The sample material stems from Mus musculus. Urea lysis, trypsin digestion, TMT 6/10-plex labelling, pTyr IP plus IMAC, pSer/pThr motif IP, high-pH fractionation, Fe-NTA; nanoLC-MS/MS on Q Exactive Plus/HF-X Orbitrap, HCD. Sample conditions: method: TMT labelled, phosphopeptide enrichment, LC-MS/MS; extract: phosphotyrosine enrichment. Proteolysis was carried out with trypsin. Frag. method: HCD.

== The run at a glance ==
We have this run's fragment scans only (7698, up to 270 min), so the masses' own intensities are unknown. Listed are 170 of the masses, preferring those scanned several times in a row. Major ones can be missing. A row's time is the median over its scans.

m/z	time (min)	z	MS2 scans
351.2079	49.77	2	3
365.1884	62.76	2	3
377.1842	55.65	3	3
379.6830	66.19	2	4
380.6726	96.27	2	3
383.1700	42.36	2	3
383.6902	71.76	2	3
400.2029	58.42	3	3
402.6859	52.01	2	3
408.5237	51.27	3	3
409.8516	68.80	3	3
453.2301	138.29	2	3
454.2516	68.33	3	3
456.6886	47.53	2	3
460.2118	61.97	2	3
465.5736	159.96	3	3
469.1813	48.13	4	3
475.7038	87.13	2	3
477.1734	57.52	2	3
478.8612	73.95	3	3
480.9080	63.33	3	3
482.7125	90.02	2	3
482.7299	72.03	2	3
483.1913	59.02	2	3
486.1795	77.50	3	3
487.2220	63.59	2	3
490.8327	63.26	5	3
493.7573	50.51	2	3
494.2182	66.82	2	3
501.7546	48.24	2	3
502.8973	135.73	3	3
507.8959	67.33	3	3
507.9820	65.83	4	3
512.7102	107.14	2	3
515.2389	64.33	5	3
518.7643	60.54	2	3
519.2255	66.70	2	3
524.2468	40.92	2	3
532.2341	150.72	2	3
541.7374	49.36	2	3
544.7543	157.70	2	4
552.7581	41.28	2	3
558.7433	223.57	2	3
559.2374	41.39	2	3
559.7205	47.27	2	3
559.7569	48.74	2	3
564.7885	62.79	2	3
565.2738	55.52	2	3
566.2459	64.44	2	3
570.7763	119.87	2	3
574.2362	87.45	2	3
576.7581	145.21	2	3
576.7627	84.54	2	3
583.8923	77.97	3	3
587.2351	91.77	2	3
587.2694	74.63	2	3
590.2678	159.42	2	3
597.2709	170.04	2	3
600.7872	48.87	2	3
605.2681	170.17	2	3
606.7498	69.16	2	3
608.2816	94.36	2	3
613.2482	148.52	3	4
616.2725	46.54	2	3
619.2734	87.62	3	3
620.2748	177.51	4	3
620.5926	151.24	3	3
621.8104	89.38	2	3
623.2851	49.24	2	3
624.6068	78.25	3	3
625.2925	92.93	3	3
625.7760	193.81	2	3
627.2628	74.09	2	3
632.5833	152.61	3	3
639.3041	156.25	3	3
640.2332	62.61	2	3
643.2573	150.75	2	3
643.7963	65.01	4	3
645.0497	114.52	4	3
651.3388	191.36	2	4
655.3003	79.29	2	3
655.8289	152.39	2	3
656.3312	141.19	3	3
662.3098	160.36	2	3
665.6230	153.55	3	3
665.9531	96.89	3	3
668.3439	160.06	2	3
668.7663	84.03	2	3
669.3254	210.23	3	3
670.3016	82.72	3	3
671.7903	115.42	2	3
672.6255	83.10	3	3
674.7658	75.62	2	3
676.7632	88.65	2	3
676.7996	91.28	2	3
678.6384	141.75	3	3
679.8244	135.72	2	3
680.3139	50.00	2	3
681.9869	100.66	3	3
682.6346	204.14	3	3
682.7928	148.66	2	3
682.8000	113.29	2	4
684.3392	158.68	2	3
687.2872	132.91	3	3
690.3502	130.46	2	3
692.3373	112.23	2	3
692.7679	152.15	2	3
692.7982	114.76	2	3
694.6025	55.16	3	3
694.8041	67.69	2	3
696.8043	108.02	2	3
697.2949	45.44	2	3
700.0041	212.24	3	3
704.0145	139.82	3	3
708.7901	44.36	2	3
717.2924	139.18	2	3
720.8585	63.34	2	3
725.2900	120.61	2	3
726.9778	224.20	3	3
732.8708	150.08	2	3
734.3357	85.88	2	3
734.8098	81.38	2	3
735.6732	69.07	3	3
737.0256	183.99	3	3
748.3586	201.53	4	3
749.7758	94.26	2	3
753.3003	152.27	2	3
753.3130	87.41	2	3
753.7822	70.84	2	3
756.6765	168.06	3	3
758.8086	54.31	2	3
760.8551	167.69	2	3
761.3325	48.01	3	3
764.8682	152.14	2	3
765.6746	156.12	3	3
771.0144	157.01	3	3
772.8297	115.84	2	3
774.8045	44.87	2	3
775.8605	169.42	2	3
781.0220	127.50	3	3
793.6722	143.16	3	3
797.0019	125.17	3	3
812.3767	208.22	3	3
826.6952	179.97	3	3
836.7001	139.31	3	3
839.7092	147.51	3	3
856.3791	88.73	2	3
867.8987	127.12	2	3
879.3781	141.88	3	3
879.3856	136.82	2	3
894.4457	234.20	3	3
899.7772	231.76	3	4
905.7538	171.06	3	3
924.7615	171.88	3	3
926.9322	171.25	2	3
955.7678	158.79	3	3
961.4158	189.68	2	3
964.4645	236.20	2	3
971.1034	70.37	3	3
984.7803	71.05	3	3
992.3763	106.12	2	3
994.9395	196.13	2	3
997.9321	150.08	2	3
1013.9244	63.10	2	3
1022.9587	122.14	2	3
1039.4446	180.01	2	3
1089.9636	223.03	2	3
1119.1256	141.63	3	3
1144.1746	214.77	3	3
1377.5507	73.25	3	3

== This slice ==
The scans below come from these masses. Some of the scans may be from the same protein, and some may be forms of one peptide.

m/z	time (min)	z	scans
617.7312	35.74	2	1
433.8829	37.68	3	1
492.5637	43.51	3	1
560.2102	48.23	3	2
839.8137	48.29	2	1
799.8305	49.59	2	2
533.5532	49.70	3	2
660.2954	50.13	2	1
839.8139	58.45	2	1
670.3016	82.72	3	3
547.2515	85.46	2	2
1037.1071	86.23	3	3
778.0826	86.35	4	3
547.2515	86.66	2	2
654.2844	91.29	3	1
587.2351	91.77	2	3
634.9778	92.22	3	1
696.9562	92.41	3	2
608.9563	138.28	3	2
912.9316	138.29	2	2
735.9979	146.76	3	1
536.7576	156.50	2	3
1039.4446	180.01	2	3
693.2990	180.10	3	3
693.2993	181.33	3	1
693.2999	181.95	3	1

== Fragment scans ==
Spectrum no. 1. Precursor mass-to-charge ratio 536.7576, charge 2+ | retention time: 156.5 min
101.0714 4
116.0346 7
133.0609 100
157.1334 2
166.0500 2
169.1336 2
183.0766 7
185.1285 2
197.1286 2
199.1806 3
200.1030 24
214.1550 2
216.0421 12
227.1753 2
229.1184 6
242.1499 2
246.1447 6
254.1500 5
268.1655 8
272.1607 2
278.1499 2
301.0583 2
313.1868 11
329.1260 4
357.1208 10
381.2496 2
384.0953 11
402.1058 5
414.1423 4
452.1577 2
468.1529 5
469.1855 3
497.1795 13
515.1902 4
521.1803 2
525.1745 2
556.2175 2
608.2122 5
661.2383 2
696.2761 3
Assigned peaks: 133.06 y1 +N | 246.14 y2 +L | 200.10 b2 +AQ | 313.19 b3 +L | 556.22 b4 +Y[Phospho] | 116.03 y1-NH3 | 229.12 y2-NH3 | 183.08 b2-NH3 | 696.28 b6-H2O | 199.18 int. LL-CO | 214.16 int. QL-CO | 227.18 int. LL | 242.15 int. QL | 254.15 int. GTL-H2O | 272.16 int. GTL | 301.06 int. Y[Phospho]G | 329.13 int. LY[Phospho]-CO | 357.12 int. LY[Phospho] | 384.10 int. Y[Phospho]GT-H2O | 402.11 int. Y[Phospho]GT | 414.14 int. LY[Phospho]G | 515.19 int. LY[Phospho]GT | 101.07 Imm-Q | 216.04 Imm-Y(ph)
Putative peptide: AQLY[Phospho]GTLLN
Reliability: 0.98

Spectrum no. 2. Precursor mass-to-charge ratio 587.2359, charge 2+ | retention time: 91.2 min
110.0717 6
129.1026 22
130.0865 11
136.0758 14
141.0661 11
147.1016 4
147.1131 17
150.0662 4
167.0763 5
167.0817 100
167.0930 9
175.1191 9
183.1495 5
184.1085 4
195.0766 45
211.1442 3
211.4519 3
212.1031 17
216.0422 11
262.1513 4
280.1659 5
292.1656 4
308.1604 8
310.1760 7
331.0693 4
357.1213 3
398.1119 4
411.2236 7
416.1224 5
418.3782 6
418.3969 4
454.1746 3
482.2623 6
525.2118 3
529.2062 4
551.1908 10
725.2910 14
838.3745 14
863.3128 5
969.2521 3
Assigned peaks: 147.11 y1 +K | 310.18 y2 +Y | 411.22 y3 +T | 482.26 y4 +A | 725.29 y5 +Y[Phospho] | 838.37 y6 +L | 129.10 y1-H2O | 130.09 y1-NH3 | 292.17 y2-H2O | 141.07 b2-H3PO4 | 398.11 int. Y[Phospho]AT-H2O | 416.12 int. Y[Phospho]AT | 454.17 int. PLY[Phospho] | 525.21 int. PLY[Phospho]A | 529.21 int. LY[Phospho]AT | 136.08 Imm-Y | 216.04 Imm-Y(ph)
Putative peptide: AS[Phospho]PLY[Phospho]ATYK
Reliability: 0.99

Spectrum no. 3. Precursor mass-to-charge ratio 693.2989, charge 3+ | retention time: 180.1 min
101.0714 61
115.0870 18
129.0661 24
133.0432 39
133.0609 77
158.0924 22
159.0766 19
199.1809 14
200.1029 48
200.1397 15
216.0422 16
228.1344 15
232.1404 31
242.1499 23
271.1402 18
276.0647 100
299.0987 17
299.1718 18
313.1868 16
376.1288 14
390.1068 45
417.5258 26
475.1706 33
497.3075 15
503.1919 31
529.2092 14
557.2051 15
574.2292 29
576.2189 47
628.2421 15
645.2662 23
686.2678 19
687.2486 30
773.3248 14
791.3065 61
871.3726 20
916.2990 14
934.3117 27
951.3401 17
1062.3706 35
Assigned peaks: 232.14 y2 +GR | 475.17 y3 +Y[Phospho] | 576.22 y4 +T | 791.31 y6 +SQ | 951.34 y7 +C[Carbamidomethyl] | 276.06 b2 +DC[Carbamidomethyl] | 390.11 b3 +N | 503.19 b4 +L | 574.23 b5 +A | 645.27 b6 +A | 773.32 b7 +Q | 158.09 y1-NH3 | 686.27 y5-H2O | 687.25 y5-NH3 | 934.31 y7-NH3 | 1062.37 y8-NH3 | 557.21 b5-NH3 | 628.24 b6-NH3 | 200.10 int. AQ | 200.14 int. NL-CO | 228.13 int. NL | 242.15 int. QL | 271.14 int. AAQ | 299.17 int. NLA | 313.19 int. AQL | 376.13 int. QC[Carbamidomethyl]S | 101.07 Imm-Q | 133.04 Imm-C(cam) | 216.04 Imm-Y(ph)
Putative peptide: DC[Carbamidomethyl]NLAAQLLQC[Carbamidomethyl]SQTY[Phospho]GR
Reliability: 0.99

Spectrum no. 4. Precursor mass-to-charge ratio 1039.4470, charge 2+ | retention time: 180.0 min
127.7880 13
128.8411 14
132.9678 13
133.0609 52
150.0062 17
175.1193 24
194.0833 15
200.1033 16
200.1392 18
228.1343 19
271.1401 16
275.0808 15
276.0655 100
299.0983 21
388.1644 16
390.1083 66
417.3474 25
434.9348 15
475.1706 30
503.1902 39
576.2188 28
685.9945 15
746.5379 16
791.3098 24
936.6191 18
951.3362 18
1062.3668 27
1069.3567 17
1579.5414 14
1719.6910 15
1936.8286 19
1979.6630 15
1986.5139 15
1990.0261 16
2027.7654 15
The same neutral mass as scan 3, at another charge and at about the same time. Recurring here: that scan's b2, b3, b4, y3, y4, y6 and y7.
Assigned peaks: 175.12 y1 +R | 475.17 y3 +Y[Phospho]G | 576.22 y4 +T | 791.31 y6 +SQ | 951.34 y7 +C[Carbamidomethyl] | 276.07 b2 +DC[Carbamidomethyl] | 390.11 b3 +N | 503.19 b4 +L | 1062.37 y8-NH3 | 200.10 int. AQ | 200.14 int. NL-CO | 228.13 int. NL | 271.14 int. AAQ | 275.08 int. C[Carbamidomethyl]N | 388.16 int. C[Carbamidomethyl]NL
Putative peptide: DC[Carbamidomethyl]NLAAQLLQC[Carbamidomethyl]SQTY[Phospho]GR
Reliability: 0.99

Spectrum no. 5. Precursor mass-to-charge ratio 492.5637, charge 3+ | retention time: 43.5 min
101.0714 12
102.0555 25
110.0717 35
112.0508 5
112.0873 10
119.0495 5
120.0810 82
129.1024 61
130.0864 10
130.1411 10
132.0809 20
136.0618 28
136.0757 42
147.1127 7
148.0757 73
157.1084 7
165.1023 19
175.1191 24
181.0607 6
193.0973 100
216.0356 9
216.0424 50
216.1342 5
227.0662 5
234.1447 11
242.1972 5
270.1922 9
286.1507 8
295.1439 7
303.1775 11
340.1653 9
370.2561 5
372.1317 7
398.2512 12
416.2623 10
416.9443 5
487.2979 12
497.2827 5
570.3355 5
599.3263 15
Assigned peaks: 175.12 y1 +R | 303.18 y2 +Q | 416.26 y3 +L | 487.30 y4 +A | 270.19 b2 +RI | 398.25 b3 +Q | 599.33 b5 +SN | 157.11 y1-H2O | 286.15 y2-NH3 | 570.34 y5-CH4SO | 242.20 a2 | 370.26 a3 | 101.07 Imm-Q | 112.09 Imm-R-NH3 | 136.08 Imm-Y | 216.04 Imm-Y(ph)
Putative peptide: RIQSNY[Phospho]M[Oxidation]ALQR
Reliability: 0.99

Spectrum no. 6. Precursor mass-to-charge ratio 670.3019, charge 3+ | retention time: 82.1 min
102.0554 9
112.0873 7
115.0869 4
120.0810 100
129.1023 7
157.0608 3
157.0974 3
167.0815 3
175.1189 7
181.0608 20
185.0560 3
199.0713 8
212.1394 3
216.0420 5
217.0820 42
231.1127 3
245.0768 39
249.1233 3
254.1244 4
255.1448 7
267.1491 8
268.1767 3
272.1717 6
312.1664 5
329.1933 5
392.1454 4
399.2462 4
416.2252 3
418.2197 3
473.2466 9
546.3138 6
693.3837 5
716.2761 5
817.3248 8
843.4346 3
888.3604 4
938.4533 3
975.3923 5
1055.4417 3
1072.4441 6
Assigned peaks: 175.12 y1 +R | 272.17 y2 +P | 329.19 y3 +G | 416.23 y4 +S | 473.25 y5 +G | 716.28 y6 +Y[Phospho] | 817.32 y7 +T | 888.36 y8 +A | 975.39 y9 +S | 1072.44 y10 +P | 245.08 b2 +DE | 392.15 b3 +F | 255.14 y2-NH3 | 312.17 y3-NH3 | 217.08 a2 | 399.25 int. NRK | 418.22 int. FNR | 546.31 int. FNRK | 102.06 Imm-E | 112.09 Imm-R-NH3 | 120.08 Imm-F | 216.04 Imm-Y(ph)
Putative peptide: DEFFNRKPSATY[Phospho]GSGPR
Reliability: 0.99

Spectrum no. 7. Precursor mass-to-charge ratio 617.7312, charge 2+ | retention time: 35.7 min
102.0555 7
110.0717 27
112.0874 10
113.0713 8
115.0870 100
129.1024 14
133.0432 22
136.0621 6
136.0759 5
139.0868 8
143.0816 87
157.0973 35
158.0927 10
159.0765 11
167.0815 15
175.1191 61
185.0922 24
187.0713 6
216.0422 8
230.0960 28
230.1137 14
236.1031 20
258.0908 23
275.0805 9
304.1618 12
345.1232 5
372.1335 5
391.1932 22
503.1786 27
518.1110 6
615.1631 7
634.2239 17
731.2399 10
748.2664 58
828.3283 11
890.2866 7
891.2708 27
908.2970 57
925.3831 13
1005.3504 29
Assigned peaks: 175.12 y1 +R | 304.16 y2 +E | 391.19 y3 +S | 634.22 y4 +Y[Phospho] | 748.27 y5 +N | 908.30 y6 +C[Carbamidomethyl] | 1005.35 y7 +P | 503.18 y7++ | 143.08 b2 +AA | 230.11 b3 +S | 158.09 y1-NH3 | 731.24 y5-NH3 | 890.29 y6-H2O | 891.27 y6-NH3 | 115.09 a2 | 157.10 int. SP-CO | 159.08 int. AS | 167.08 int. SP-H2O | 185.09 int. SP | 230.10 int. PC[Carbamidomethyl]-CO | 258.09 int. PC[Carbamidomethyl] | 275.08 int. C[Carbamidomethyl]N | 345.12 int. SPC[Carbamidomethyl] | 372.13 int. PC[Carbamidomethyl]N | 518.11 int. C[Carbamidomethyl]NY[Phospho] | 615.16 int. PC[Carbamidomethyl]NY[Phospho] | 102.06 Imm-E | 112.09 Imm-R-NH3 | 133.04 Imm-C(cam) | 136.08 Imm-Y | 216.04 Imm-Y(ph)
Putative peptide: AASPC[Carbamidomethyl]NY[Phospho]SER
Reliability: 0.99

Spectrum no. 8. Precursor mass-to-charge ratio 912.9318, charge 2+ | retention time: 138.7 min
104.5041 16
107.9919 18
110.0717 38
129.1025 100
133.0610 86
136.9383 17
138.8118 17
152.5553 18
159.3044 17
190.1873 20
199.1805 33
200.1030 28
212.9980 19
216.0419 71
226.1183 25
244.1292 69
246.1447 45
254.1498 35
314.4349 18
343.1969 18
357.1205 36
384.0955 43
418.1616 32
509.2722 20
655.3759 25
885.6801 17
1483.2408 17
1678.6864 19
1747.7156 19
Assigned peaks: 133.06 y1 +N | 246.14 y2 +L | 244.13 b2 +KD | 226.12 b2-H2O | 655.38 b6-H3PO4 | 216.04 Imm-Y(ph)
Putative peptide: KDS[Phospho]LTKAQLY[Phospho]GTLLN
Reliability: 0.35
Alternatives: KDSLT[Phospho]KAQLY[Phospho]GTLLN 0.30; KDSLTKAQLY[Phospho]GT[Phospho]LLN 0.15

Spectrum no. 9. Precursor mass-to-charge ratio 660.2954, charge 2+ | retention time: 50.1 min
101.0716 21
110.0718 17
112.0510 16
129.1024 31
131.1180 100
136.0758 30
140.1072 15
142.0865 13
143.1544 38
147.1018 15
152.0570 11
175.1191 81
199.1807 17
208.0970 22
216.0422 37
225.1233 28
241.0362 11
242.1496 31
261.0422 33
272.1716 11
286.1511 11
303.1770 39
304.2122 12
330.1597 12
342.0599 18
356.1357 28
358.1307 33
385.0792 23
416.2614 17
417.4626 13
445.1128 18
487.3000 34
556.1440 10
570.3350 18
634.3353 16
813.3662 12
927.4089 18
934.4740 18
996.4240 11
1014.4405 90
Relative to scan 5, the neutral mass is about 156.09 Da lighter. The peaks in common include scan 5's y1, y2, y3 and y4.
Assigned peaks: 175.12 y1 +R | 303.18 y2 +Q | 416.26 y3 +L | 487.30 y4 +A | 634.34 y5 +M[Oxidation] | 242.15 b2 +IQ | 286.15 y2-NH3 | 570.34 y5-CH4SO | 1014.44 y8-CH4SO | 225.12 b2-NH3 | 445.11 int. S[Phospho]NY | 101.07 Imm-Q | 136.08 Imm-Y
Putative peptide: IQS[Phospho]NYM[Oxidation]ALQR
Reliability: 0.80
Alternatives: IQSNY[Phospho]M[Oxidation]ALQR 0.10

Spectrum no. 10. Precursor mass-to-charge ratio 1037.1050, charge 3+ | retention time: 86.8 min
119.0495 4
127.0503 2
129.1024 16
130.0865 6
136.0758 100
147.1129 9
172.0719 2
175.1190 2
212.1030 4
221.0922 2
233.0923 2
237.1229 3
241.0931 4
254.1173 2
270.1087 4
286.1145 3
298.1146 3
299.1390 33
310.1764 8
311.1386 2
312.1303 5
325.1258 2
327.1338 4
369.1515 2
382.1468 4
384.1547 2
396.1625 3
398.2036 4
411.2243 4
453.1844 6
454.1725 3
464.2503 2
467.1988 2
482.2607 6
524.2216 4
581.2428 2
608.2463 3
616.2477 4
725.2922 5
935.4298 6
Relative to scan 2, this peptide measures about 1935.84 Da heavier. Shared peaks include that scan's y1, y2, y3, y4 and y5.
Assigned peaks: 147.11 y1 +K | 310.18 y2 +Y | 411.22 y3 +T | 482.26 y4 +A | 725.29 y5 +Y[Phospho] | 935.43 y7 +PL | 327.13 b2 +YY | 384.15 b3 +G | 129.10 y1-H2O | 130.09 y1-NH3 | 464.25 y4-H2O | 299.14 a2 | 172.07 int. GGG | 221.09 int. YG | 270.11 int. PGD | 398.20 int. PGDK | 454.17 int. PLY[Phospho] | 136.08 Imm-Y
Putative peptide: YYGGGGGGGAAGGGSPGDKAEGRAS[Phospho]PLY[Phospho]ATYK
Reliability: 0.65
Alternatives: YYGGGGGGGAAGGGS[Phospho]PGDKAEGRASPLY[Phospho]ATYK 0.20

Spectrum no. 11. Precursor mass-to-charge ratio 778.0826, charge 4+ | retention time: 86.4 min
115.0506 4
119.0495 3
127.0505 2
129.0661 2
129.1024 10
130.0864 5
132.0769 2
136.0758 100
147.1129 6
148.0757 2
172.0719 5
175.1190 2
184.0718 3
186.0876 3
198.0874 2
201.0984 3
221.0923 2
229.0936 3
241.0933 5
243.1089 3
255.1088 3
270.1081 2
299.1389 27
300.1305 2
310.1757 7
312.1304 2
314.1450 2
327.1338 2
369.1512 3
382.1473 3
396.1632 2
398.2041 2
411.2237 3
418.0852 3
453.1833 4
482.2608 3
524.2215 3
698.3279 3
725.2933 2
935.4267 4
Assigned peaks: 147.11 y1 +K | 310.18 y2 +Y | 411.22 y3 +T | 482.26 y4 +A | 725.29 y5 +Y[Phospho] | 935.43 y7 +PL | 327.13 b2 +YY | 129.10 y1-H2O | 130.09 y1-NH3 | 299.14 a2 | 115.05 int. GG | 129.07 int. GA | 172.07 int. GGG | 186.09 int. GGA | 221.09 int. YG | 229.09 int. GGGG | 243.11 int. GGGA | 270.11 int. PGD | 398.20 int. PGDK | 136.08 Imm-Y
Putative peptide: YYGGGGGGGAAGGGSPGDKAEGRAS[Phospho]PLY[Phospho]ATYK
Reliability: 0.30
Alternatives: YYGGGGGGGAAGGGS[Phospho]PGDKAEGRASPLY[Phospho]ATYK 0.25

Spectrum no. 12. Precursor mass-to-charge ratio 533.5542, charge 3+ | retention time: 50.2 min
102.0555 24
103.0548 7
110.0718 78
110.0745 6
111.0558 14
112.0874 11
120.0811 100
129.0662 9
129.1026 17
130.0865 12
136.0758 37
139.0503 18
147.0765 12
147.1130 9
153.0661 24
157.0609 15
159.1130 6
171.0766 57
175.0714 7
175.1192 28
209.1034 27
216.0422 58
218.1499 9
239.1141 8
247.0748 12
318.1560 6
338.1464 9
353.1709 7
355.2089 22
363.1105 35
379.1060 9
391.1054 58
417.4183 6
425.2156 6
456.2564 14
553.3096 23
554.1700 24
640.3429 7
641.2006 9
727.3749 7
Assigned peaks: 147.11 y1 +K | 218.15 y2 +A | 355.21 y3 +H | 456.26 y4 +T | 553.31 y5 +P | 640.34 y6 +S | 727.37 y7 +S | 391.11 b2 +FY[Phospho] | 554.17 b3 +Y | 641.20 b4 +S | 129.10 y1-H2O | 130.09 y1-NH3 | 363.11 a2 | 147.08 int. SS-CO | 157.06 int. SS-H2O | 175.07 int. SS | 209.10 int. HA | 239.11 int. TH | 110.07 Imm-H | 120.08 Imm-F | 136.08 Imm-Y | 216.04 Imm-Y(ph)
Putative peptide: FY[Phospho]YSSGSSSPTHAK
Reliability: 0.95

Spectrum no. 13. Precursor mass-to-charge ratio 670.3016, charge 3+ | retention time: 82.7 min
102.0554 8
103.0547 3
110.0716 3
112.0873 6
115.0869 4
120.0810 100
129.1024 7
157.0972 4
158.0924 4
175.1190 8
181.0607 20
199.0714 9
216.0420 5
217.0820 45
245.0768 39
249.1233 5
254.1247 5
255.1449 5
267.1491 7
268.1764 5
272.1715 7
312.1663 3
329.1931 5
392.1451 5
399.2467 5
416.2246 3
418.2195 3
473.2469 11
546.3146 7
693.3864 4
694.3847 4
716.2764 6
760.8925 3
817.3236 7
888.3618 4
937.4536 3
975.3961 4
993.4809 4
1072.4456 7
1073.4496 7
Same precursor as scan 6. The peaks in common include scan 6's y3, y4, y5, y6, y7, y8, y9 and y10.
Assigned peaks: 175.12 y1 +R | 272.17 y2 +P | 329.19 y3 +G | 416.22 y4 +S | 473.25 y5 +G | 716.28 y6 +Y[Phospho] | 817.32 y7 +T | 888.36 y8 +A | 975.40 y9 +S | 1072.45 y10 +P | 245.08 b2 +DE | 392.15 b3 +F | 937.45 b7 | 158.09 y1-NH3 | 255.14 y2-NH3 | 312.17 y3-NH3 | 217.08 a2 | 399.25 int. NRK | 418.22 int. FNR | 546.31 int. FNRK | 102.06 Imm-E | 112.09 Imm-R-NH3 | 120.08 Imm-F | 216.04 Imm-Y(ph) | 1073.45 y10 iso1
Putative peptide: DEFFNRKPSATY[Phospho]GSGPR
Reliability: 0.99

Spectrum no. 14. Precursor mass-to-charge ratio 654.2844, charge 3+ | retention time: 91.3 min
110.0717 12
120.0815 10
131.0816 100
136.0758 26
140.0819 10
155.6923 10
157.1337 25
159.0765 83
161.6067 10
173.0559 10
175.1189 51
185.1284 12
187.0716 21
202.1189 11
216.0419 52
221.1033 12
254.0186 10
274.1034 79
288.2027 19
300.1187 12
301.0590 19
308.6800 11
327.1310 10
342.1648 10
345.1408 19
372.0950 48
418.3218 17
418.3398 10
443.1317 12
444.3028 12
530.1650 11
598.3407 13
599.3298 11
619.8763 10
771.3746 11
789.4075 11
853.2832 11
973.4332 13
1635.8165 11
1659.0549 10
Assigned peaks: 175.12 y1 +R | 288.20 y2 +L | 444.30 y3 +R | 308.68 y5++ +GD | 159.08 b2 +SA | 274.10 b3 +D | 345.14 b4 +A | 598.34 y5-H2O | 599.33 y5-NH3 | 771.37 y7-NH3 | 973.43 y9-NH3 | 327.13 b4-H2O | 131.08 a2 | 157.13 int. AL-CO | 173.06 int. DG | 185.13 int. AL | 187.07 int. AD | 301.06 int. GY[Phospho] | 372.10 int. AGY[Phospho] | 443.13 int. AGY[Phospho]A | 136.08 Imm-Y | 216.04 Imm-Y(ph)
Putative peptide: SADALAGY[Phospho]AASDGDGDRLR
Reliability: 0.85

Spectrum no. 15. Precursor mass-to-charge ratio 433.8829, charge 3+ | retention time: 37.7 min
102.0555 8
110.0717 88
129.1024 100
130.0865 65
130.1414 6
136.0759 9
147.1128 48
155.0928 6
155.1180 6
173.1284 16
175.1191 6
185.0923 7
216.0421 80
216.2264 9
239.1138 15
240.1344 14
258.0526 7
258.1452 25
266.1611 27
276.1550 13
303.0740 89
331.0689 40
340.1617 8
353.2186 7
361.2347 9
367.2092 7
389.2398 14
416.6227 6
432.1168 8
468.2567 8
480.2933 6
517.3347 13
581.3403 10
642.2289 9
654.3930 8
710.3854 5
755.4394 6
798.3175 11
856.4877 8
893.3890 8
Assigned peaks: 147.11 y1 +K | 276.16 y2 +E | 389.24 y3 +L | 517.33 y4 +K | 654.39 y5 +H | 755.44 y6 +T | 856.49 y7 +T | 129.10 y1-H2O | 130.09 y1-NH3 | 258.15 y2-H2O | 893.39 b7-H2O | 340.16 int. TTH | 367.21 int. THK | 432.12 int. S[Phospho]YT | 468.26 int. TTHK | 480.29 int. THKL | 102.06 Imm-E | 110.07 Imm-H | 136.08 Imm-Y
Putative peptide: LS[Phospho]YTTHKLEK
Reliability: 0.70
Alternatives: LSY[Phospho]TTHKLEK 0.25

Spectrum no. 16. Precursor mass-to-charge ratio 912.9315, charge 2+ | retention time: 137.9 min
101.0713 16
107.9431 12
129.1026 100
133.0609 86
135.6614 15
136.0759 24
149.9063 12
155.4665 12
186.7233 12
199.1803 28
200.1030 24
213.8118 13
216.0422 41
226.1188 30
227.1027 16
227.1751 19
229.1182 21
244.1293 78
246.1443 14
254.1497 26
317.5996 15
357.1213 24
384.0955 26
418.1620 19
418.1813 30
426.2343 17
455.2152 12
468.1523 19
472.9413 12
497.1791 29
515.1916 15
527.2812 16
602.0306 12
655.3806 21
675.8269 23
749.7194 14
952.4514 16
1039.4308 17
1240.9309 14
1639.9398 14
Assigned peaks: 133.06 y1 +N | 246.14 y2 +L | 244.13 b2 +KD | 952.45 b8 | 229.12 y2-NH3 | 226.12 b2-H2O | 227.10 b2-NH3 | 426.23 b4-H2O | 527.28 b5-H3PO4 | 655.38 b6-H3PO4 | 515.19 int. LY[Phospho]GT | 101.07 Imm-Q | 136.08 Imm-Y | 216.04 Imm-Y(ph)
Putative peptide: KDSLT[Phospho]KAQLY[Phospho]GTLLN
Reliability: 0.40
Alternatives: KDS[Phospho]LTKAQLY[Phospho]GTLLN 0.35; KDSLT[Phospho]KAQLYGT[Phospho]LLN 0.05; KDS[Phospho]LTKAQLYGT[Phospho]LLN 0.05

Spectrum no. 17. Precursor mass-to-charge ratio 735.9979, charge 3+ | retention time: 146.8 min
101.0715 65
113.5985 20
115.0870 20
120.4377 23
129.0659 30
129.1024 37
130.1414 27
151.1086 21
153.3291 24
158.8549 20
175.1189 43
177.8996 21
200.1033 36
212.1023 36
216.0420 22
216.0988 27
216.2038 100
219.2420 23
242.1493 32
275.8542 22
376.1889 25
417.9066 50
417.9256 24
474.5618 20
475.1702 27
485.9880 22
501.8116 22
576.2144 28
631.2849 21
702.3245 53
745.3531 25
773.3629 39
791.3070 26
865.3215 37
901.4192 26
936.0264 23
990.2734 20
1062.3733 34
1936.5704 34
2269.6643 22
Compared with scan 4, this peptide measures about 128.09 Da heavier. Shared peaks include that scan's y1, y3, y4 and y6. Moved by the same mass: scan 4's b4 to 631.28 (b5 here).
Assigned peaks: 175.12 y1 +R | 475.17 y3 +Y[Phospho]G | 576.21 y4 +T | 791.31 y6 +SQ | 631.28 b5 | 702.32 b6 +A | 773.36 b7 +A | 901.42 b8 +Q | 1062.37 y8-NH3 | 101.07 Imm-Q | 216.04 Imm-Y(ph)
Putative peptide: KDC[Carbamidomethyl]NLAAQLLQC[Carbamidomethyl]SQTY[Phospho]GR
Reliability: 0.90

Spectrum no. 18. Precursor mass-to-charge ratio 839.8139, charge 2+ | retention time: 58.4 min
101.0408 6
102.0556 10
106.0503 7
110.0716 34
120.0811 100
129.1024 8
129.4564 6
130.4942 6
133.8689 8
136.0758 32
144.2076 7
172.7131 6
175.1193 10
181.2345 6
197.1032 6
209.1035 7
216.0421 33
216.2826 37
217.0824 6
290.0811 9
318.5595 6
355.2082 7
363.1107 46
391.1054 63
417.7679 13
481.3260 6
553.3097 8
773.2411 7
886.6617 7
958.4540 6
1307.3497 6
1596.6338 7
Against scan 12, this peptide measures about 79.97 Da heavier. Recurring here: that scan's b2, y3 and y5.
Assigned peaks: 355.21 y3 +HAK | 553.31 y5 +PT | 958.45 y10 | 391.11 b2 +FY[Phospho] | 129.10 y1-H2O | 363.11 a2 | 209.10 int. HA | 110.07 Imm-H | 120.08 Imm-F | 136.08 Imm-Y | 216.04 Imm-Y(ph)
Putative peptide: FY[Phospho]Y[Phospho]SSGSSSPTHAK
Reliability: 0.50
Alternatives: FY[Phospho]YS[Phospho]SGSSSPTHAK 0.25; FY[Phospho]YSSGSSS[Phospho]PTHAK 0.05

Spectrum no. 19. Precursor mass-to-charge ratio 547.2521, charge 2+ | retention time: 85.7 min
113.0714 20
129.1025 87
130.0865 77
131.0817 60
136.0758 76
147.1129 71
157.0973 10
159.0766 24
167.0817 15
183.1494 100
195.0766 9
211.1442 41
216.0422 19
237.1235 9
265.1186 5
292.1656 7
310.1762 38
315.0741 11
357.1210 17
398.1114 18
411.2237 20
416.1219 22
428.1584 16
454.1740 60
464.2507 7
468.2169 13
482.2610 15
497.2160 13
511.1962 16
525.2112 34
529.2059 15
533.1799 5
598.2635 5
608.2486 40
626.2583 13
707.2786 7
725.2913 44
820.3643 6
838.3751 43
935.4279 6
Against scan 2, the neutral mass is about 79.97 Da lighter. Recurring here: that scan's y1, y2, y3, y4, y5 and y6.
Assigned peaks: 147.11 y1 +K | 310.18 y2 +Y | 411.22 y3 +T | 482.26 y4 +A | 725.29 y5 +Y[Phospho] | 838.38 y6 +L | 935.43 y7 +P | 468.22 y7++ | 159.08 b2 +AS | 129.10 y1-H2O | 130.09 y1-NH3 | 292.17 y2-H2O | 464.25 y4-H2O | 707.28 y5-H2O | 820.36 y6-H2O | 131.08 a2 | 183.15 int. PL-CO | 211.14 int. PL | 237.12 int. TY-CO | 265.12 int. TY | 315.07 int. Y[Phospho]A | 357.12 int. LY[Phospho] | 398.11 int. Y[Phospho]AT-H2O | 416.12 int. Y[Phospho]AT | 428.16 int. LY[Phospho]A | 454.17 int. PLY[Phospho] | 525.21 int. PLY[Phospho]A | 529.21 int. LY[Phospho]AT | 626.26 int. PLY[Phospho]AT | 136.08 Imm-Y | 216.04 Imm-Y(ph)
Putative peptide: ASPLY[Phospho]ATYK
Reliability: 0.99

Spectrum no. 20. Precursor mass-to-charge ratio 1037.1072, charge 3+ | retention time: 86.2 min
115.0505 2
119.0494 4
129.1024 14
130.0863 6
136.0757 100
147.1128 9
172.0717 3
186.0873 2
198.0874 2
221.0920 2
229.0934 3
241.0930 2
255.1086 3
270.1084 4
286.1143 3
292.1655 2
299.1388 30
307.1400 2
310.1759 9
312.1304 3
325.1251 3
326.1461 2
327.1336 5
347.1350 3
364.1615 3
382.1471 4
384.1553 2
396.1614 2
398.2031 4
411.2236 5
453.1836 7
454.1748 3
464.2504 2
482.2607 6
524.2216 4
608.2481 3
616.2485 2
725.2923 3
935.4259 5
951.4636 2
Relative to scan 2, the neutral mass is about 1935.84 Da heavier. Recurring here: scan 2's y1, y2, y3, y4 and y5.
Assigned peaks: 147.11 y1 +K | 310.18 y2 +Y | 411.22 y3 +T | 482.26 y4 +A | 725.29 y5 +Y[Phospho] | 935.43 y7 +PL | 327.13 b2 +YY | 384.16 b3 +G | 129.10 y1-H2O | 130.09 y1-NH3 | 292.17 y2-H2O | 464.25 y4-H2O | 299.14 a2 | 115.05 int. GG | 172.07 int. GGG | 186.09 int. GGA | 221.09 int. YG | 229.09 int. GGGG | 270.11 int. PGD | 398.20 int. PGDK | 454.17 int. PLY[Phospho] | 136.08 Imm-Y
Putative peptide: YYGGGGGGGAAGGGSPGDKAEGRAS[Phospho]PLY[Phospho]ATYK
Reliability: 0.65
Alternatives: YYGGGGGGGAAGGGS[Phospho]PGDKAEGRASPLY[Phospho]ATYK 0.20

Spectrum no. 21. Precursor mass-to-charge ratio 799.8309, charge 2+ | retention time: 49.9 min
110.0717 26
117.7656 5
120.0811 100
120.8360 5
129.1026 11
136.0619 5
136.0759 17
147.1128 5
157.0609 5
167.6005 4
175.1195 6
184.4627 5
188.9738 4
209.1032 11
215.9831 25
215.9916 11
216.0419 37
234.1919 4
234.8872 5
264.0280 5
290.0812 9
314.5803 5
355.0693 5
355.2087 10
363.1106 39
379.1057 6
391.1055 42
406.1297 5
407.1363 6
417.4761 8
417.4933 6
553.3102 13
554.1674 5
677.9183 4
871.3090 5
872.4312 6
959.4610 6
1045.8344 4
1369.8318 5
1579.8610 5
The same neutral mass as scan 12, at another charge and at about the same time. The peaks in common include that scan's b2, b3, y1, y3 and y5.
Assigned peaks: 147.11 y1 +K | 355.21 y3 +HA | 553.31 y5 +PT | 391.11 b2 +FY[Phospho] | 554.17 b3 +Y | 129.10 y1-H2O | 363.11 a2 | 209.10 int. HA | 110.07 Imm-H | 120.08 Imm-F | 136.08 Imm-Y | 216.04 Imm-Y(ph)
Putative peptide: FY[Phospho]YSSGSSSPTHAK
Reliability: 0.90

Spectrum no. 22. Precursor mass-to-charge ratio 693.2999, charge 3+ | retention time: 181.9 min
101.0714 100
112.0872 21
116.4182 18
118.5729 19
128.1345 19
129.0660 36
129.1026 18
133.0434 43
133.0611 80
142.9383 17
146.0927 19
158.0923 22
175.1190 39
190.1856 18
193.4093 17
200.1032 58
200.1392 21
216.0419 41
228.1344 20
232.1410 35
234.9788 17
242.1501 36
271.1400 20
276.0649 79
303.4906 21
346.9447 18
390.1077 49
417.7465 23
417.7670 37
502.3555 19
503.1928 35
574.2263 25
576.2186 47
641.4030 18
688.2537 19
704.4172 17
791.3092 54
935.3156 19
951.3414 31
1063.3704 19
Same neutral mass as scan 4, at another charge, but 2 min later. Shared peaks include scan 4's b2, b3, b4, y1, y4, y6 and y7.
Assigned peaks: 175.12 y1 +R | 232.14 y2 +G | 576.22 y4 +TY[Phospho] | 791.31 y6 +SQ | 951.34 y7 +C[Carbamidomethyl] | 276.06 b2 +DC[Carbamidomethyl] | 390.11 b3 +N | 503.19 b4 +L | 574.23 b5 +A | 158.09 y1-NH3 | 271.14 int. AAQ | 101.07 Imm-Q | 112.09 Imm-R-NH3 | 133.04 Imm-C(cam) | 216.04 Imm-Y(ph)
Putative peptide: DC[Carbamidomethyl]NLAAQLLQC[Carbamidomethyl]SQTY[Phospho]GR
Reliability: 0.90
Alternatives: DC[Carbamidomethyl]NLAAQLLQC[Carbamidomethyl]SQT[Phospho]YGR 0.10

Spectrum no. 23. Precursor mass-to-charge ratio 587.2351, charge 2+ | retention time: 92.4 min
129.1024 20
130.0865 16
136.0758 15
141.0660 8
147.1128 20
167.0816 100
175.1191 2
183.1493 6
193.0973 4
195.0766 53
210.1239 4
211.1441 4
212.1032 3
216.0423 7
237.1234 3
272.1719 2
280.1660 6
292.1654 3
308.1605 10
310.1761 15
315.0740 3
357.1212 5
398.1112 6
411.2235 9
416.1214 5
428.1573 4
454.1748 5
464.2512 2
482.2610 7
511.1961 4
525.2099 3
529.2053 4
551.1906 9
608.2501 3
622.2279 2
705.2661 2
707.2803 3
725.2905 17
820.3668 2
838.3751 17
The same precursor as scan 2. Recurring here: that scan's y1, y2, y3, y4, y5 and y6.
Assigned peaks: 147.11 y1 +K | 310.18 y2 +Y | 411.22 y3 +T | 482.26 y4 +A | 725.29 y5 +Y[Phospho] | 838.38 y6 +L | 129.10 y1-H2O | 130.09 y1-NH3 | 292.17 y2-H2O | 464.25 y4-H2O | 707.28 y5-H2O | 820.37 y6-H2O | 141.07 b2-H3PO4 | 398.11 int. Y[Phospho]AT-H2O | 416.12 int. Y[Phospho]AT | 428.16 int. LY[Phospho]A | 454.17 int. PLY[Phospho] | 525.21 int. PLY[Phospho]A | 529.21 int. LY[Phospho]AT | 136.08 Imm-Y | 216.04 Imm-Y(ph)
Putative peptide: AS[Phospho]PLY[Phospho]ATYK
Reliability: 0.99

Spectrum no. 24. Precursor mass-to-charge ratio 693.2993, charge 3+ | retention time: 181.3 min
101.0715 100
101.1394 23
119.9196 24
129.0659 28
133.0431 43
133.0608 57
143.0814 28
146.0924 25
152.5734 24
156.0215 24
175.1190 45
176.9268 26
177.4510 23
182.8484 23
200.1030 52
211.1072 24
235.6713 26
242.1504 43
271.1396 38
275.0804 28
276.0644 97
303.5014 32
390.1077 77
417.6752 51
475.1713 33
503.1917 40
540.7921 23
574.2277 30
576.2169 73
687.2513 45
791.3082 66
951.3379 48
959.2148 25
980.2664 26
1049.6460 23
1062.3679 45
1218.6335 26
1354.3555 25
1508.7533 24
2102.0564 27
Same precursor as scan 3. Recurring here: scan 3's b2, b3, b4, b5, y3, y4, y6 and y7.
Assigned peaks: 175.12 y1 +R | 475.17 y3 +Y[Phospho]G | 576.22 y4 +T | 791.31 y6 +SQ | 951.34 y7 +C[Carbamidomethyl] | 276.06 b2 +DC[Carbamidomethyl] | 390.11 b3 +N | 503.19 b4 +L | 574.23 b5 +A | 687.25 y5-NH3 | 1062.37 y8-NH3 | 271.14 int. AAQ | 101.07 Imm-Q | 133.04 Imm-C(cam)
Putative peptide: DC[Carbamidomethyl]NLAAQLLQC[Carbamidomethyl]SQTY[Phospho]GR
Reliability: 0.99

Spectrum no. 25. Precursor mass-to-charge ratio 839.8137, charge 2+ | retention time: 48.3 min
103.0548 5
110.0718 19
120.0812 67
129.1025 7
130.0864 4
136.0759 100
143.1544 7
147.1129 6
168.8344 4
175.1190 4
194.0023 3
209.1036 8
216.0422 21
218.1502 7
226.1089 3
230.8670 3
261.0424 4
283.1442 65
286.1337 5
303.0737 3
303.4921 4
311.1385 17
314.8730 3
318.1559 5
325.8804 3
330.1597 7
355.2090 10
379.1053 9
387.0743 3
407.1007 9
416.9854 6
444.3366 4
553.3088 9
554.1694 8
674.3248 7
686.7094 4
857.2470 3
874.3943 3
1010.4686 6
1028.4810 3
Assigned peaks: 147.11 y1 +K | 218.15 y2 +A | 355.21 y3 +H | 553.31 y5 +PT | 311.14 b2 +FY | 554.17 b3 +Y[Phospho] | 129.10 y1-H2O | 130.09 y1-NH3 | 283.14 a2 | 209.10 int. HA | 379.11 int. YY[Phospho]-CO | 407.10 int. YY[Phospho] | 110.07 Imm-H | 120.08 Imm-F | 136.08 Imm-Y | 216.04 Imm-Y(ph)
Putative peptide: FYY[Phospho]SSGSSS[Phospho]PTHAK
Reliability: 0.45
Alternatives: FYY[Phospho]SSGSS[Phospho]SPTHAK 0.15; FYY[Phospho]SSGS[Phospho]SSPTHAK 0.10; FYY[Phospho]SS[Phospho]GSSSPTHAK 0.10

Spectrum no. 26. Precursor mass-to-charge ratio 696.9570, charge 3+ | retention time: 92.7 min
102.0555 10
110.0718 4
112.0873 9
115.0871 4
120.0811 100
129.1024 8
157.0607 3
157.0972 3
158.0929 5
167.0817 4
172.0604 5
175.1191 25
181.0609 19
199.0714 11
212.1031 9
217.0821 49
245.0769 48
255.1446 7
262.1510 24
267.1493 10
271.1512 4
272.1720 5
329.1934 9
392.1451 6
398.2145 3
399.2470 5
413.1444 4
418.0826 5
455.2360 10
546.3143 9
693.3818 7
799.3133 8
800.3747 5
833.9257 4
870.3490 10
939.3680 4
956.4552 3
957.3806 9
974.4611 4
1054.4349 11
Compared with scan 6, this peptide measures about 79.97 Da heavier. Shared peaks include that scan's b2, b3, y1, y2 and y3.
Assigned peaks: 175.12 y1 +R | 272.17 y2 +P | 329.19 y3 +G | 245.08 b2 +DE | 392.15 b3 +F | 158.09 y1-NH3 | 255.14 y2-NH3 | 398.21 y4-H3PO4 | 455.24 y5-H3PO4 | 799.31 y7-H3PO4 | 870.35 y8-H3PO4 | 957.38 y9-H3PO4 | 1054.43 y10-H3PO4 | 800.37 y14-H3PO4++ | 217.08 a2 | 271.15 int. NR | 399.25 int. NRK | 546.31 int. FNRK | 102.06 Imm-E | 112.09 Imm-R-NH3 | 120.08 Imm-F
Putative peptide: DEFFNRKPSATY[Phospho]GS[Phospho]GPR
Reliability: 0.75
Alternatives: DEFFNRKPSAT[Phospho]YGS[Phospho]GPR 0.20; DEFFNRKPSAT[Phospho]Y[Phospho]GSGPR 0.05

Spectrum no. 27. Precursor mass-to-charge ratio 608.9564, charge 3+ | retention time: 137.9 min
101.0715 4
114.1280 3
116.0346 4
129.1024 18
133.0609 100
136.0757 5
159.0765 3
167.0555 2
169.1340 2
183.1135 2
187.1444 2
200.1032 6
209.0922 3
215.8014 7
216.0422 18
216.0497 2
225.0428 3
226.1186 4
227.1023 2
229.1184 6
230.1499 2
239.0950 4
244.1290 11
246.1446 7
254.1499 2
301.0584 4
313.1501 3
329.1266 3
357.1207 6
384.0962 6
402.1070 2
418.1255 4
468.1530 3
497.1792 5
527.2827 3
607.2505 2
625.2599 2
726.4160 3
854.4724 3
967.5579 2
Assigned peaks: 133.06 y1 +N | 246.14 y2 +L | 244.13 b2 +KD | 625.26 b5 +S[Phospho]LT | 116.03 y1-NH3 | 229.12 y2-NH3 | 226.12 b2-H2O | 227.10 b2-NH3 | 313.15 b3-H3PO4 | 527.28 b5-H3PO4 | 607.25 b5-H2O | 726.42 b7-H3PO4 | 854.47 b8-H3PO4 | 967.56 b9-H3PO4 | 159.08 int. GT | 200.10 int. AQ | 230.15 int. TK | 301.06 int. Y[Phospho]G | 329.13 int. LY[Phospho]-CO | 357.12 int. LY[Phospho] | 384.10 int. Y[Phospho]GT-H2O | 402.11 int. Y[Phospho]GT | 101.07 Imm-Q | 136.08 Imm-Y | 216.04 Imm-Y(ph)
Putative peptide: KDS[Phospho]LTKAQLY[Phospho]GTLLN
Reliability: 0.75
Alternatives: KDS[Phospho]LTKAQLYGT[Phospho]LLN 0.20

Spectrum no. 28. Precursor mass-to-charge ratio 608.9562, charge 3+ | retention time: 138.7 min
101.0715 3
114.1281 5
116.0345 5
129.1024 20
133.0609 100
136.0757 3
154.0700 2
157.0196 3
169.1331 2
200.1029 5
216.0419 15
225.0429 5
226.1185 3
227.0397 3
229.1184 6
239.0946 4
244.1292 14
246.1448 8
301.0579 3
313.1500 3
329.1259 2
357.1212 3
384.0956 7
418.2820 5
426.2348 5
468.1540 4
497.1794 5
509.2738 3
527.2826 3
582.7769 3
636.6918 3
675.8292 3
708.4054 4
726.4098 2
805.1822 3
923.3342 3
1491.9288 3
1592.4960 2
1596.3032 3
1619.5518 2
Assigned peaks: 133.06 y1 +N | 246.14 y2 +L | 244.13 b2 +KD | 116.03 y1-NH3 | 229.12 y2-NH3 | 226.12 b2-H2O | 313.15 b3-H3PO4 | 426.23 b4-H3PO4 | 527.28 b5-H3PO4 | 726.41 b7-H3PO4 | 200.10 int. AQ | 301.06 int. Y[Phospho]G | 329.13 int. LY[Phospho]-CO | 357.12 int. LY[Phospho] | 101.07 Imm-Q | 136.08 Imm-Y | 216.04 Imm-Y(ph)
Putative peptide: KDS[Phospho]LTKAQLY[Phospho]GTLLN
Reliability: 0.55
Alternatives: KDS[Phospho]LTKAQLYGT[Phospho]LLN 0.25; KDSLTKAQLY[Phospho]GT[Phospho]LLN 0.10; KDSLT[Phospho]KAQLY[Phospho]GTLLN 0.05

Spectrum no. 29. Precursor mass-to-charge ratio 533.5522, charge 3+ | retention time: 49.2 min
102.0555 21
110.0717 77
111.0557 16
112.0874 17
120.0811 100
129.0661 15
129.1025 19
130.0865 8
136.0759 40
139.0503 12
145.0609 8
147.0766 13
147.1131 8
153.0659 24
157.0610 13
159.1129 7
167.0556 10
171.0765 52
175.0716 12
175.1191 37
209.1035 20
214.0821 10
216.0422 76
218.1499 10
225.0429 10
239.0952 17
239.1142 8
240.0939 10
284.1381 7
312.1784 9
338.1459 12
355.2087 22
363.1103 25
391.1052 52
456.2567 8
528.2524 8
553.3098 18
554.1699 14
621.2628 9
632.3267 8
The same precursor as scan 12. Recurring here: that scan's b2, b3, y1, y2, y3, y4 and y5.
Assigned peaks: 147.11 y1 +K | 218.15 y2 +A | 355.21 y3 +H | 456.26 y4 +T | 553.31 y5 +P | 391.11 b2 +FY[Phospho] | 554.17 b3 +Y | 129.10 y1-H2O | 130.09 y1-NH3 | 363.11 a2 | 145.06 int. SG | 147.08 int. SS-CO | 157.06 int. SS-H2O | 175.07 int. SS | 209.10 int. HA | 239.11 int. TH | 110.07 Imm-H | 120.08 Imm-F | 136.08 Imm-Y | 216.04 Imm-Y(ph)
Putative peptide: FY[Phospho]YSSGSSSPTHAK
Reliability: 0.85

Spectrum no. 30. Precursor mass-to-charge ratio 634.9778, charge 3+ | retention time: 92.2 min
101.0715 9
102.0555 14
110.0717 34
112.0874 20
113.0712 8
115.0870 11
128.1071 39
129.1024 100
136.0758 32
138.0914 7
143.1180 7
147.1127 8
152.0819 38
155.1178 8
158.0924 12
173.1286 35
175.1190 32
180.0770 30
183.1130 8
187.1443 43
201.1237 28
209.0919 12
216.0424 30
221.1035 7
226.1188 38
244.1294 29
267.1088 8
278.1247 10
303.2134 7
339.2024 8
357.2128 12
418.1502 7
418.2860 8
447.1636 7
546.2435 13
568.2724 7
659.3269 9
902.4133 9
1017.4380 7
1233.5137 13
Assigned peaks: 147.11 y1 +K | 303.21 y2 +R | 546.24 y3 +Y[Phospho] | 659.33 y4 +L | 902.41 y6 +NE | 1017.44 y7 +D | 1233.51 y9 +SE | 568.27 y13+++ | 201.12 b2 +VT | 129.10 y1-H2O | 183.11 b2-H2O | 173.13 a2 | 357.21 int. IDK | 102.06 Imm-E | 112.09 Imm-R-NH3 | 136.08 Imm-Y | 216.04 Imm-Y(ph)
Putative peptide: VTIDKLSEDNELY[Phospho]RK
Reliability: 0.99

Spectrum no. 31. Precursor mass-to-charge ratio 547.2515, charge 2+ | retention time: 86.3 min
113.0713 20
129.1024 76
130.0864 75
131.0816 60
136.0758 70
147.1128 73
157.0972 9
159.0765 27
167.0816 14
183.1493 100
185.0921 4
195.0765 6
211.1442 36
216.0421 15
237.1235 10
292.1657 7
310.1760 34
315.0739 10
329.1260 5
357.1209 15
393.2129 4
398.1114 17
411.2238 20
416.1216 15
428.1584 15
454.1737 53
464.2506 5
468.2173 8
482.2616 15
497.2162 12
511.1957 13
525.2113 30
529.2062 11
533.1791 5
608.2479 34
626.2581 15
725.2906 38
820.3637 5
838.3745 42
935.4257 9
Same precursor as scan 19. The peaks in common include scan 19's y1, y2, y3, y4, y5, y6, y7 and y7++.
Assigned peaks: 147.11 y1 +K | 310.18 y2 +Y | 411.22 y3 +T | 482.26 y4 +A | 725.29 y5 +Y[Phospho] | 838.37 y6 +L | 935.43 y7 +P | 468.22 y7++ | 159.08 b2 +AS | 129.10 y1-H2O | 130.09 y1-NH3 | 292.17 y2-H2O | 393.21 y3-H2O | 464.25 y4-H2O | 820.36 y6-H2O | 131.08 a2 | 157.10 int. SP-CO | 167.08 int. SP-H2O | 183.15 int. PL-CO | 185.09 int. SP | 211.14 int. PL | 315.07 int. Y[Phospho]A | 329.13 int. LY[Phospho]-CO | 357.12 int. LY[Phospho] | 398.11 int. Y[Phospho]AT-H2O | 416.12 int. Y[Phospho]AT | 428.16 int. LY[Phospho]A | 454.17 int. PLY[Phospho] | 525.21 int. PLY[Phospho]A | 529.21 int. LY[Phospho]AT | 626.26 int. PLY[Phospho]AT | 136.08 Imm-Y | 216.04 Imm-Y(ph)
Putative peptide: ASPLY[Phospho]ATYK
Reliability: 0.99

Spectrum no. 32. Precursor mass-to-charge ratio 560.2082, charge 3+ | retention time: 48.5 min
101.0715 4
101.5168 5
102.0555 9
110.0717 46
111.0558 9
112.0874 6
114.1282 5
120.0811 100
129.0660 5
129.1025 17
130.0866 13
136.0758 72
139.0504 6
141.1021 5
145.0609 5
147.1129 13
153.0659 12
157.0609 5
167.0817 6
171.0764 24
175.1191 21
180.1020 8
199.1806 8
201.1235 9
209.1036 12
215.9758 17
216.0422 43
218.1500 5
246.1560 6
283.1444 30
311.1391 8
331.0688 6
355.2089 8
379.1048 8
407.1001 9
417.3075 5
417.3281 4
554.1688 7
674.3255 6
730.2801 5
Assigned peaks: 147.11 y1 +K | 218.15 y2 +A | 355.21 y3 +H | 311.14 b2 +FY | 554.17 b3 +Y[Phospho] | 129.10 y1-H2O | 130.09 y1-NH3 | 201.12 y2-NH3 | 283.14 a2 | 145.06 int. SG | 209.10 int. HA | 331.07 int. Y[Phospho]S | 379.10 int. YY[Phospho]-CO | 407.10 int. YY[Phospho] | 110.07 Imm-H | 120.08 Imm-F | 136.08 Imm-Y | 216.04 Imm-Y(ph)
Putative peptide: FYY[Phospho]SSGSSS[Phospho]PTHAK
Reliability: 0.35
Alternatives: FYY[Phospho]SS[Phospho]GSSSPTHAK 0.10; FYY[Phospho]SSGSS[Phospho]SPTHAK 0.10; FYY[Phospho]SSGS[Phospho]SSPTHAK 0.10

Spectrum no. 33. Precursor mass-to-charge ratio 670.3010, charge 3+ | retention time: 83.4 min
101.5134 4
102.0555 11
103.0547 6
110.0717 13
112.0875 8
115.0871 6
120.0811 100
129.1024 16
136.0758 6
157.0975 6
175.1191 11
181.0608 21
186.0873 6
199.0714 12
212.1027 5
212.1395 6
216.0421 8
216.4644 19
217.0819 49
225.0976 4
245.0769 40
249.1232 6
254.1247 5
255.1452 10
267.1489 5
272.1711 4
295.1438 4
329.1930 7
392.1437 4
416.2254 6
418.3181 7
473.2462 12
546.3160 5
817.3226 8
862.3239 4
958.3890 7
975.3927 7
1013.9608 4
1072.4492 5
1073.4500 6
The same precursor as scan 13. The peaks in common include scan 13's y1, y2, y3, y4, y5, y7, y9 and y10.
Assigned peaks: 175.12 y1 +R | 272.17 y2 +P | 329.19 y3 +G | 416.23 y4 +S | 473.25 y5 +G | 817.32 y7 +TY[Phospho] | 975.39 y9 +SA | 1072.45 y10 +P | 245.08 b2 +DE | 392.14 b3 +F | 255.15 y2-NH3 | 217.08 a2 | 267.15 int. FF-CO | 295.14 int. FF | 546.32 int. FNRK | 102.06 Imm-E | 112.09 Imm-R-NH3 | 120.08 Imm-F | 136.08 Imm-Y | 216.04 Imm-Y(ph) | 1073.45 y10 iso1
Putative peptide: DEFFNRKPSATY[Phospho]GSGPR
Reliability: 0.95

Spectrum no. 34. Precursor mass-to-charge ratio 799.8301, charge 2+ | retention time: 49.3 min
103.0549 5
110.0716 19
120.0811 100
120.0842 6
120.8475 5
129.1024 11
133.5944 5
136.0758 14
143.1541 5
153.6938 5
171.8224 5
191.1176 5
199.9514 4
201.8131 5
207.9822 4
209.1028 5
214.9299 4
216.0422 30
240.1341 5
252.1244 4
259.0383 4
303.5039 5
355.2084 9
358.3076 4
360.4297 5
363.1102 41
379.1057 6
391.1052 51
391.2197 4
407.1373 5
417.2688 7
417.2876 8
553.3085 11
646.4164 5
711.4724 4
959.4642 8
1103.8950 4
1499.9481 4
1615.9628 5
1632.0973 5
Same precursor as scan 21. Recurring here: scan 21's b2, y3 and y5.
Assigned peaks: 355.21 y3 +HAK | 553.31 y5 +PT | 391.11 b2 +FY[Phospho] | 129.10 y1-H2O | 363.11 a2 | 209.10 int. HA | 110.07 Imm-H | 120.08 Imm-F | 136.08 Imm-Y | 216.04 Imm-Y(ph)
Putative peptide: FY[Phospho]YSSGSSSPTHAK
Reliability: 0.60

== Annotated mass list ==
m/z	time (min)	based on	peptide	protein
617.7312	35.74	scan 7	AASPC[Carbamidomethyl]NY[Phospho]SER	Begain
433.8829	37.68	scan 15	LS[Phospho]YTTHKLEK (site uncertain)	Begain
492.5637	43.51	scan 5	RIQSNY[Phospho]M[Oxidation]ALQR	Begain
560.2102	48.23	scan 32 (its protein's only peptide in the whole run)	FYY[Phospho]SSGSSS[Phospho]PTHAK (only a guess)	Cldn11, if the peptide is right (rests on one peptide)
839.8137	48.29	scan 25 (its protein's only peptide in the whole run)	FYY[Phospho]SSGSSS[Phospho]PTHAK (only a guess)	Cldn11, if the peptide is right (rests on one peptide)
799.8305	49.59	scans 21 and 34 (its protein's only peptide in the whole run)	FY[Phospho]YSSGSSSPTHAK	Cldn11 (rests on one peptide)
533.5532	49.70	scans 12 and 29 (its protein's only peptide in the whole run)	FY[Phospho]YSSGSSSPTHAK	Cldn11 (rests on one peptide)
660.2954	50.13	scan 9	IQS[Phospho]NYM[Oxidation]ALQR (site uncertain)	Begain
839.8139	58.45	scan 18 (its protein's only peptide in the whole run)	FY[Phospho]Y[Phospho]SSGSSSPTHAK (site uncertain)	Cldn11 (rests on one peptide)
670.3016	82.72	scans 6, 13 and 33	DEFFNRKPSATY[Phospho]GSGPR	Begain
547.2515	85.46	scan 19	ASPLY[Phospho]ATYK	Begain
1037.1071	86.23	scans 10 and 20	YYGGGGGGGAAGGGSPGDKAEGRAS[Phospho]PLY[Phospho]ATYK (site uncertain)	Begain
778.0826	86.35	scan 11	YYGGGGGGGAAGGGSPGDKAEGRAS[Phospho]PLY[Phospho]ATYK (only a guess)	Begain, if the peptide is right
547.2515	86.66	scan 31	ASPLY[Phospho]ATYK	Begain
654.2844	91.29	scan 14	SADALAGY[Phospho]AASDGDGDRLR	Begain
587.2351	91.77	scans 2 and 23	AS[Phospho]PLY[Phospho]ATYK	Begain
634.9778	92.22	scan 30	VTIDKLSEDNELY[Phospho]RK	Begain
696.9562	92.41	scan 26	DEFFNRKPSATY[Phospho]GS[Phospho]GPR (site uncertain)	Begain
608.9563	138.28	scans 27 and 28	KDS[Phospho]LTKAQLY[Phospho]GTLLN (site uncertain)	Begain
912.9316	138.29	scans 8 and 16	KDSLT[Phospho]KAQLY[Phospho]GTLLN (site uncertain)	Begain
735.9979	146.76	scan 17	KDC[Carbamidomethyl]NLAAQLLQC[Carbamidomethyl]SQTY[Phospho]GR	Begain
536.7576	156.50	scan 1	AQLY[Phospho]GTLLN	Begain
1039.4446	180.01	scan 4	DC[Carbamidomethyl]NLAAQLLQC[Carbamidomethyl]SQTY[Phospho]GR	Begain
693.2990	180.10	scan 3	DC[Carbamidomethyl]NLAAQLLQC[Carbamidomethyl]SQTY[Phospho]GR	Begain
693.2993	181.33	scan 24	DC[Carbamidomethyl]NLAAQLLQC[Carbamidomethyl]SQTY[Phospho]GR	Begain
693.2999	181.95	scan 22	DC[Carbamidomethyl]NLAAQLLQC[Carbamidomethyl]SQTY[Phospho]GR (site uncertain)	Begain

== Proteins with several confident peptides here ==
- Scans 1, 2, 3, 4, 5, 6, 7, 9, 10, 13, 14, 15, 16, 17, 19, 20, 22, 23, 24, 26, 27, 28, 30, 31 and 33: 13 peptides of Brain-enriched guanylate kinase-associated protein (Begain, Q68EF6). These scans cover residues 18-27, 59-69, 108-139, 331-347, 439-480, 514-532 and 586-600 of its 600 residues. Scans 8 and 11 may belong here too.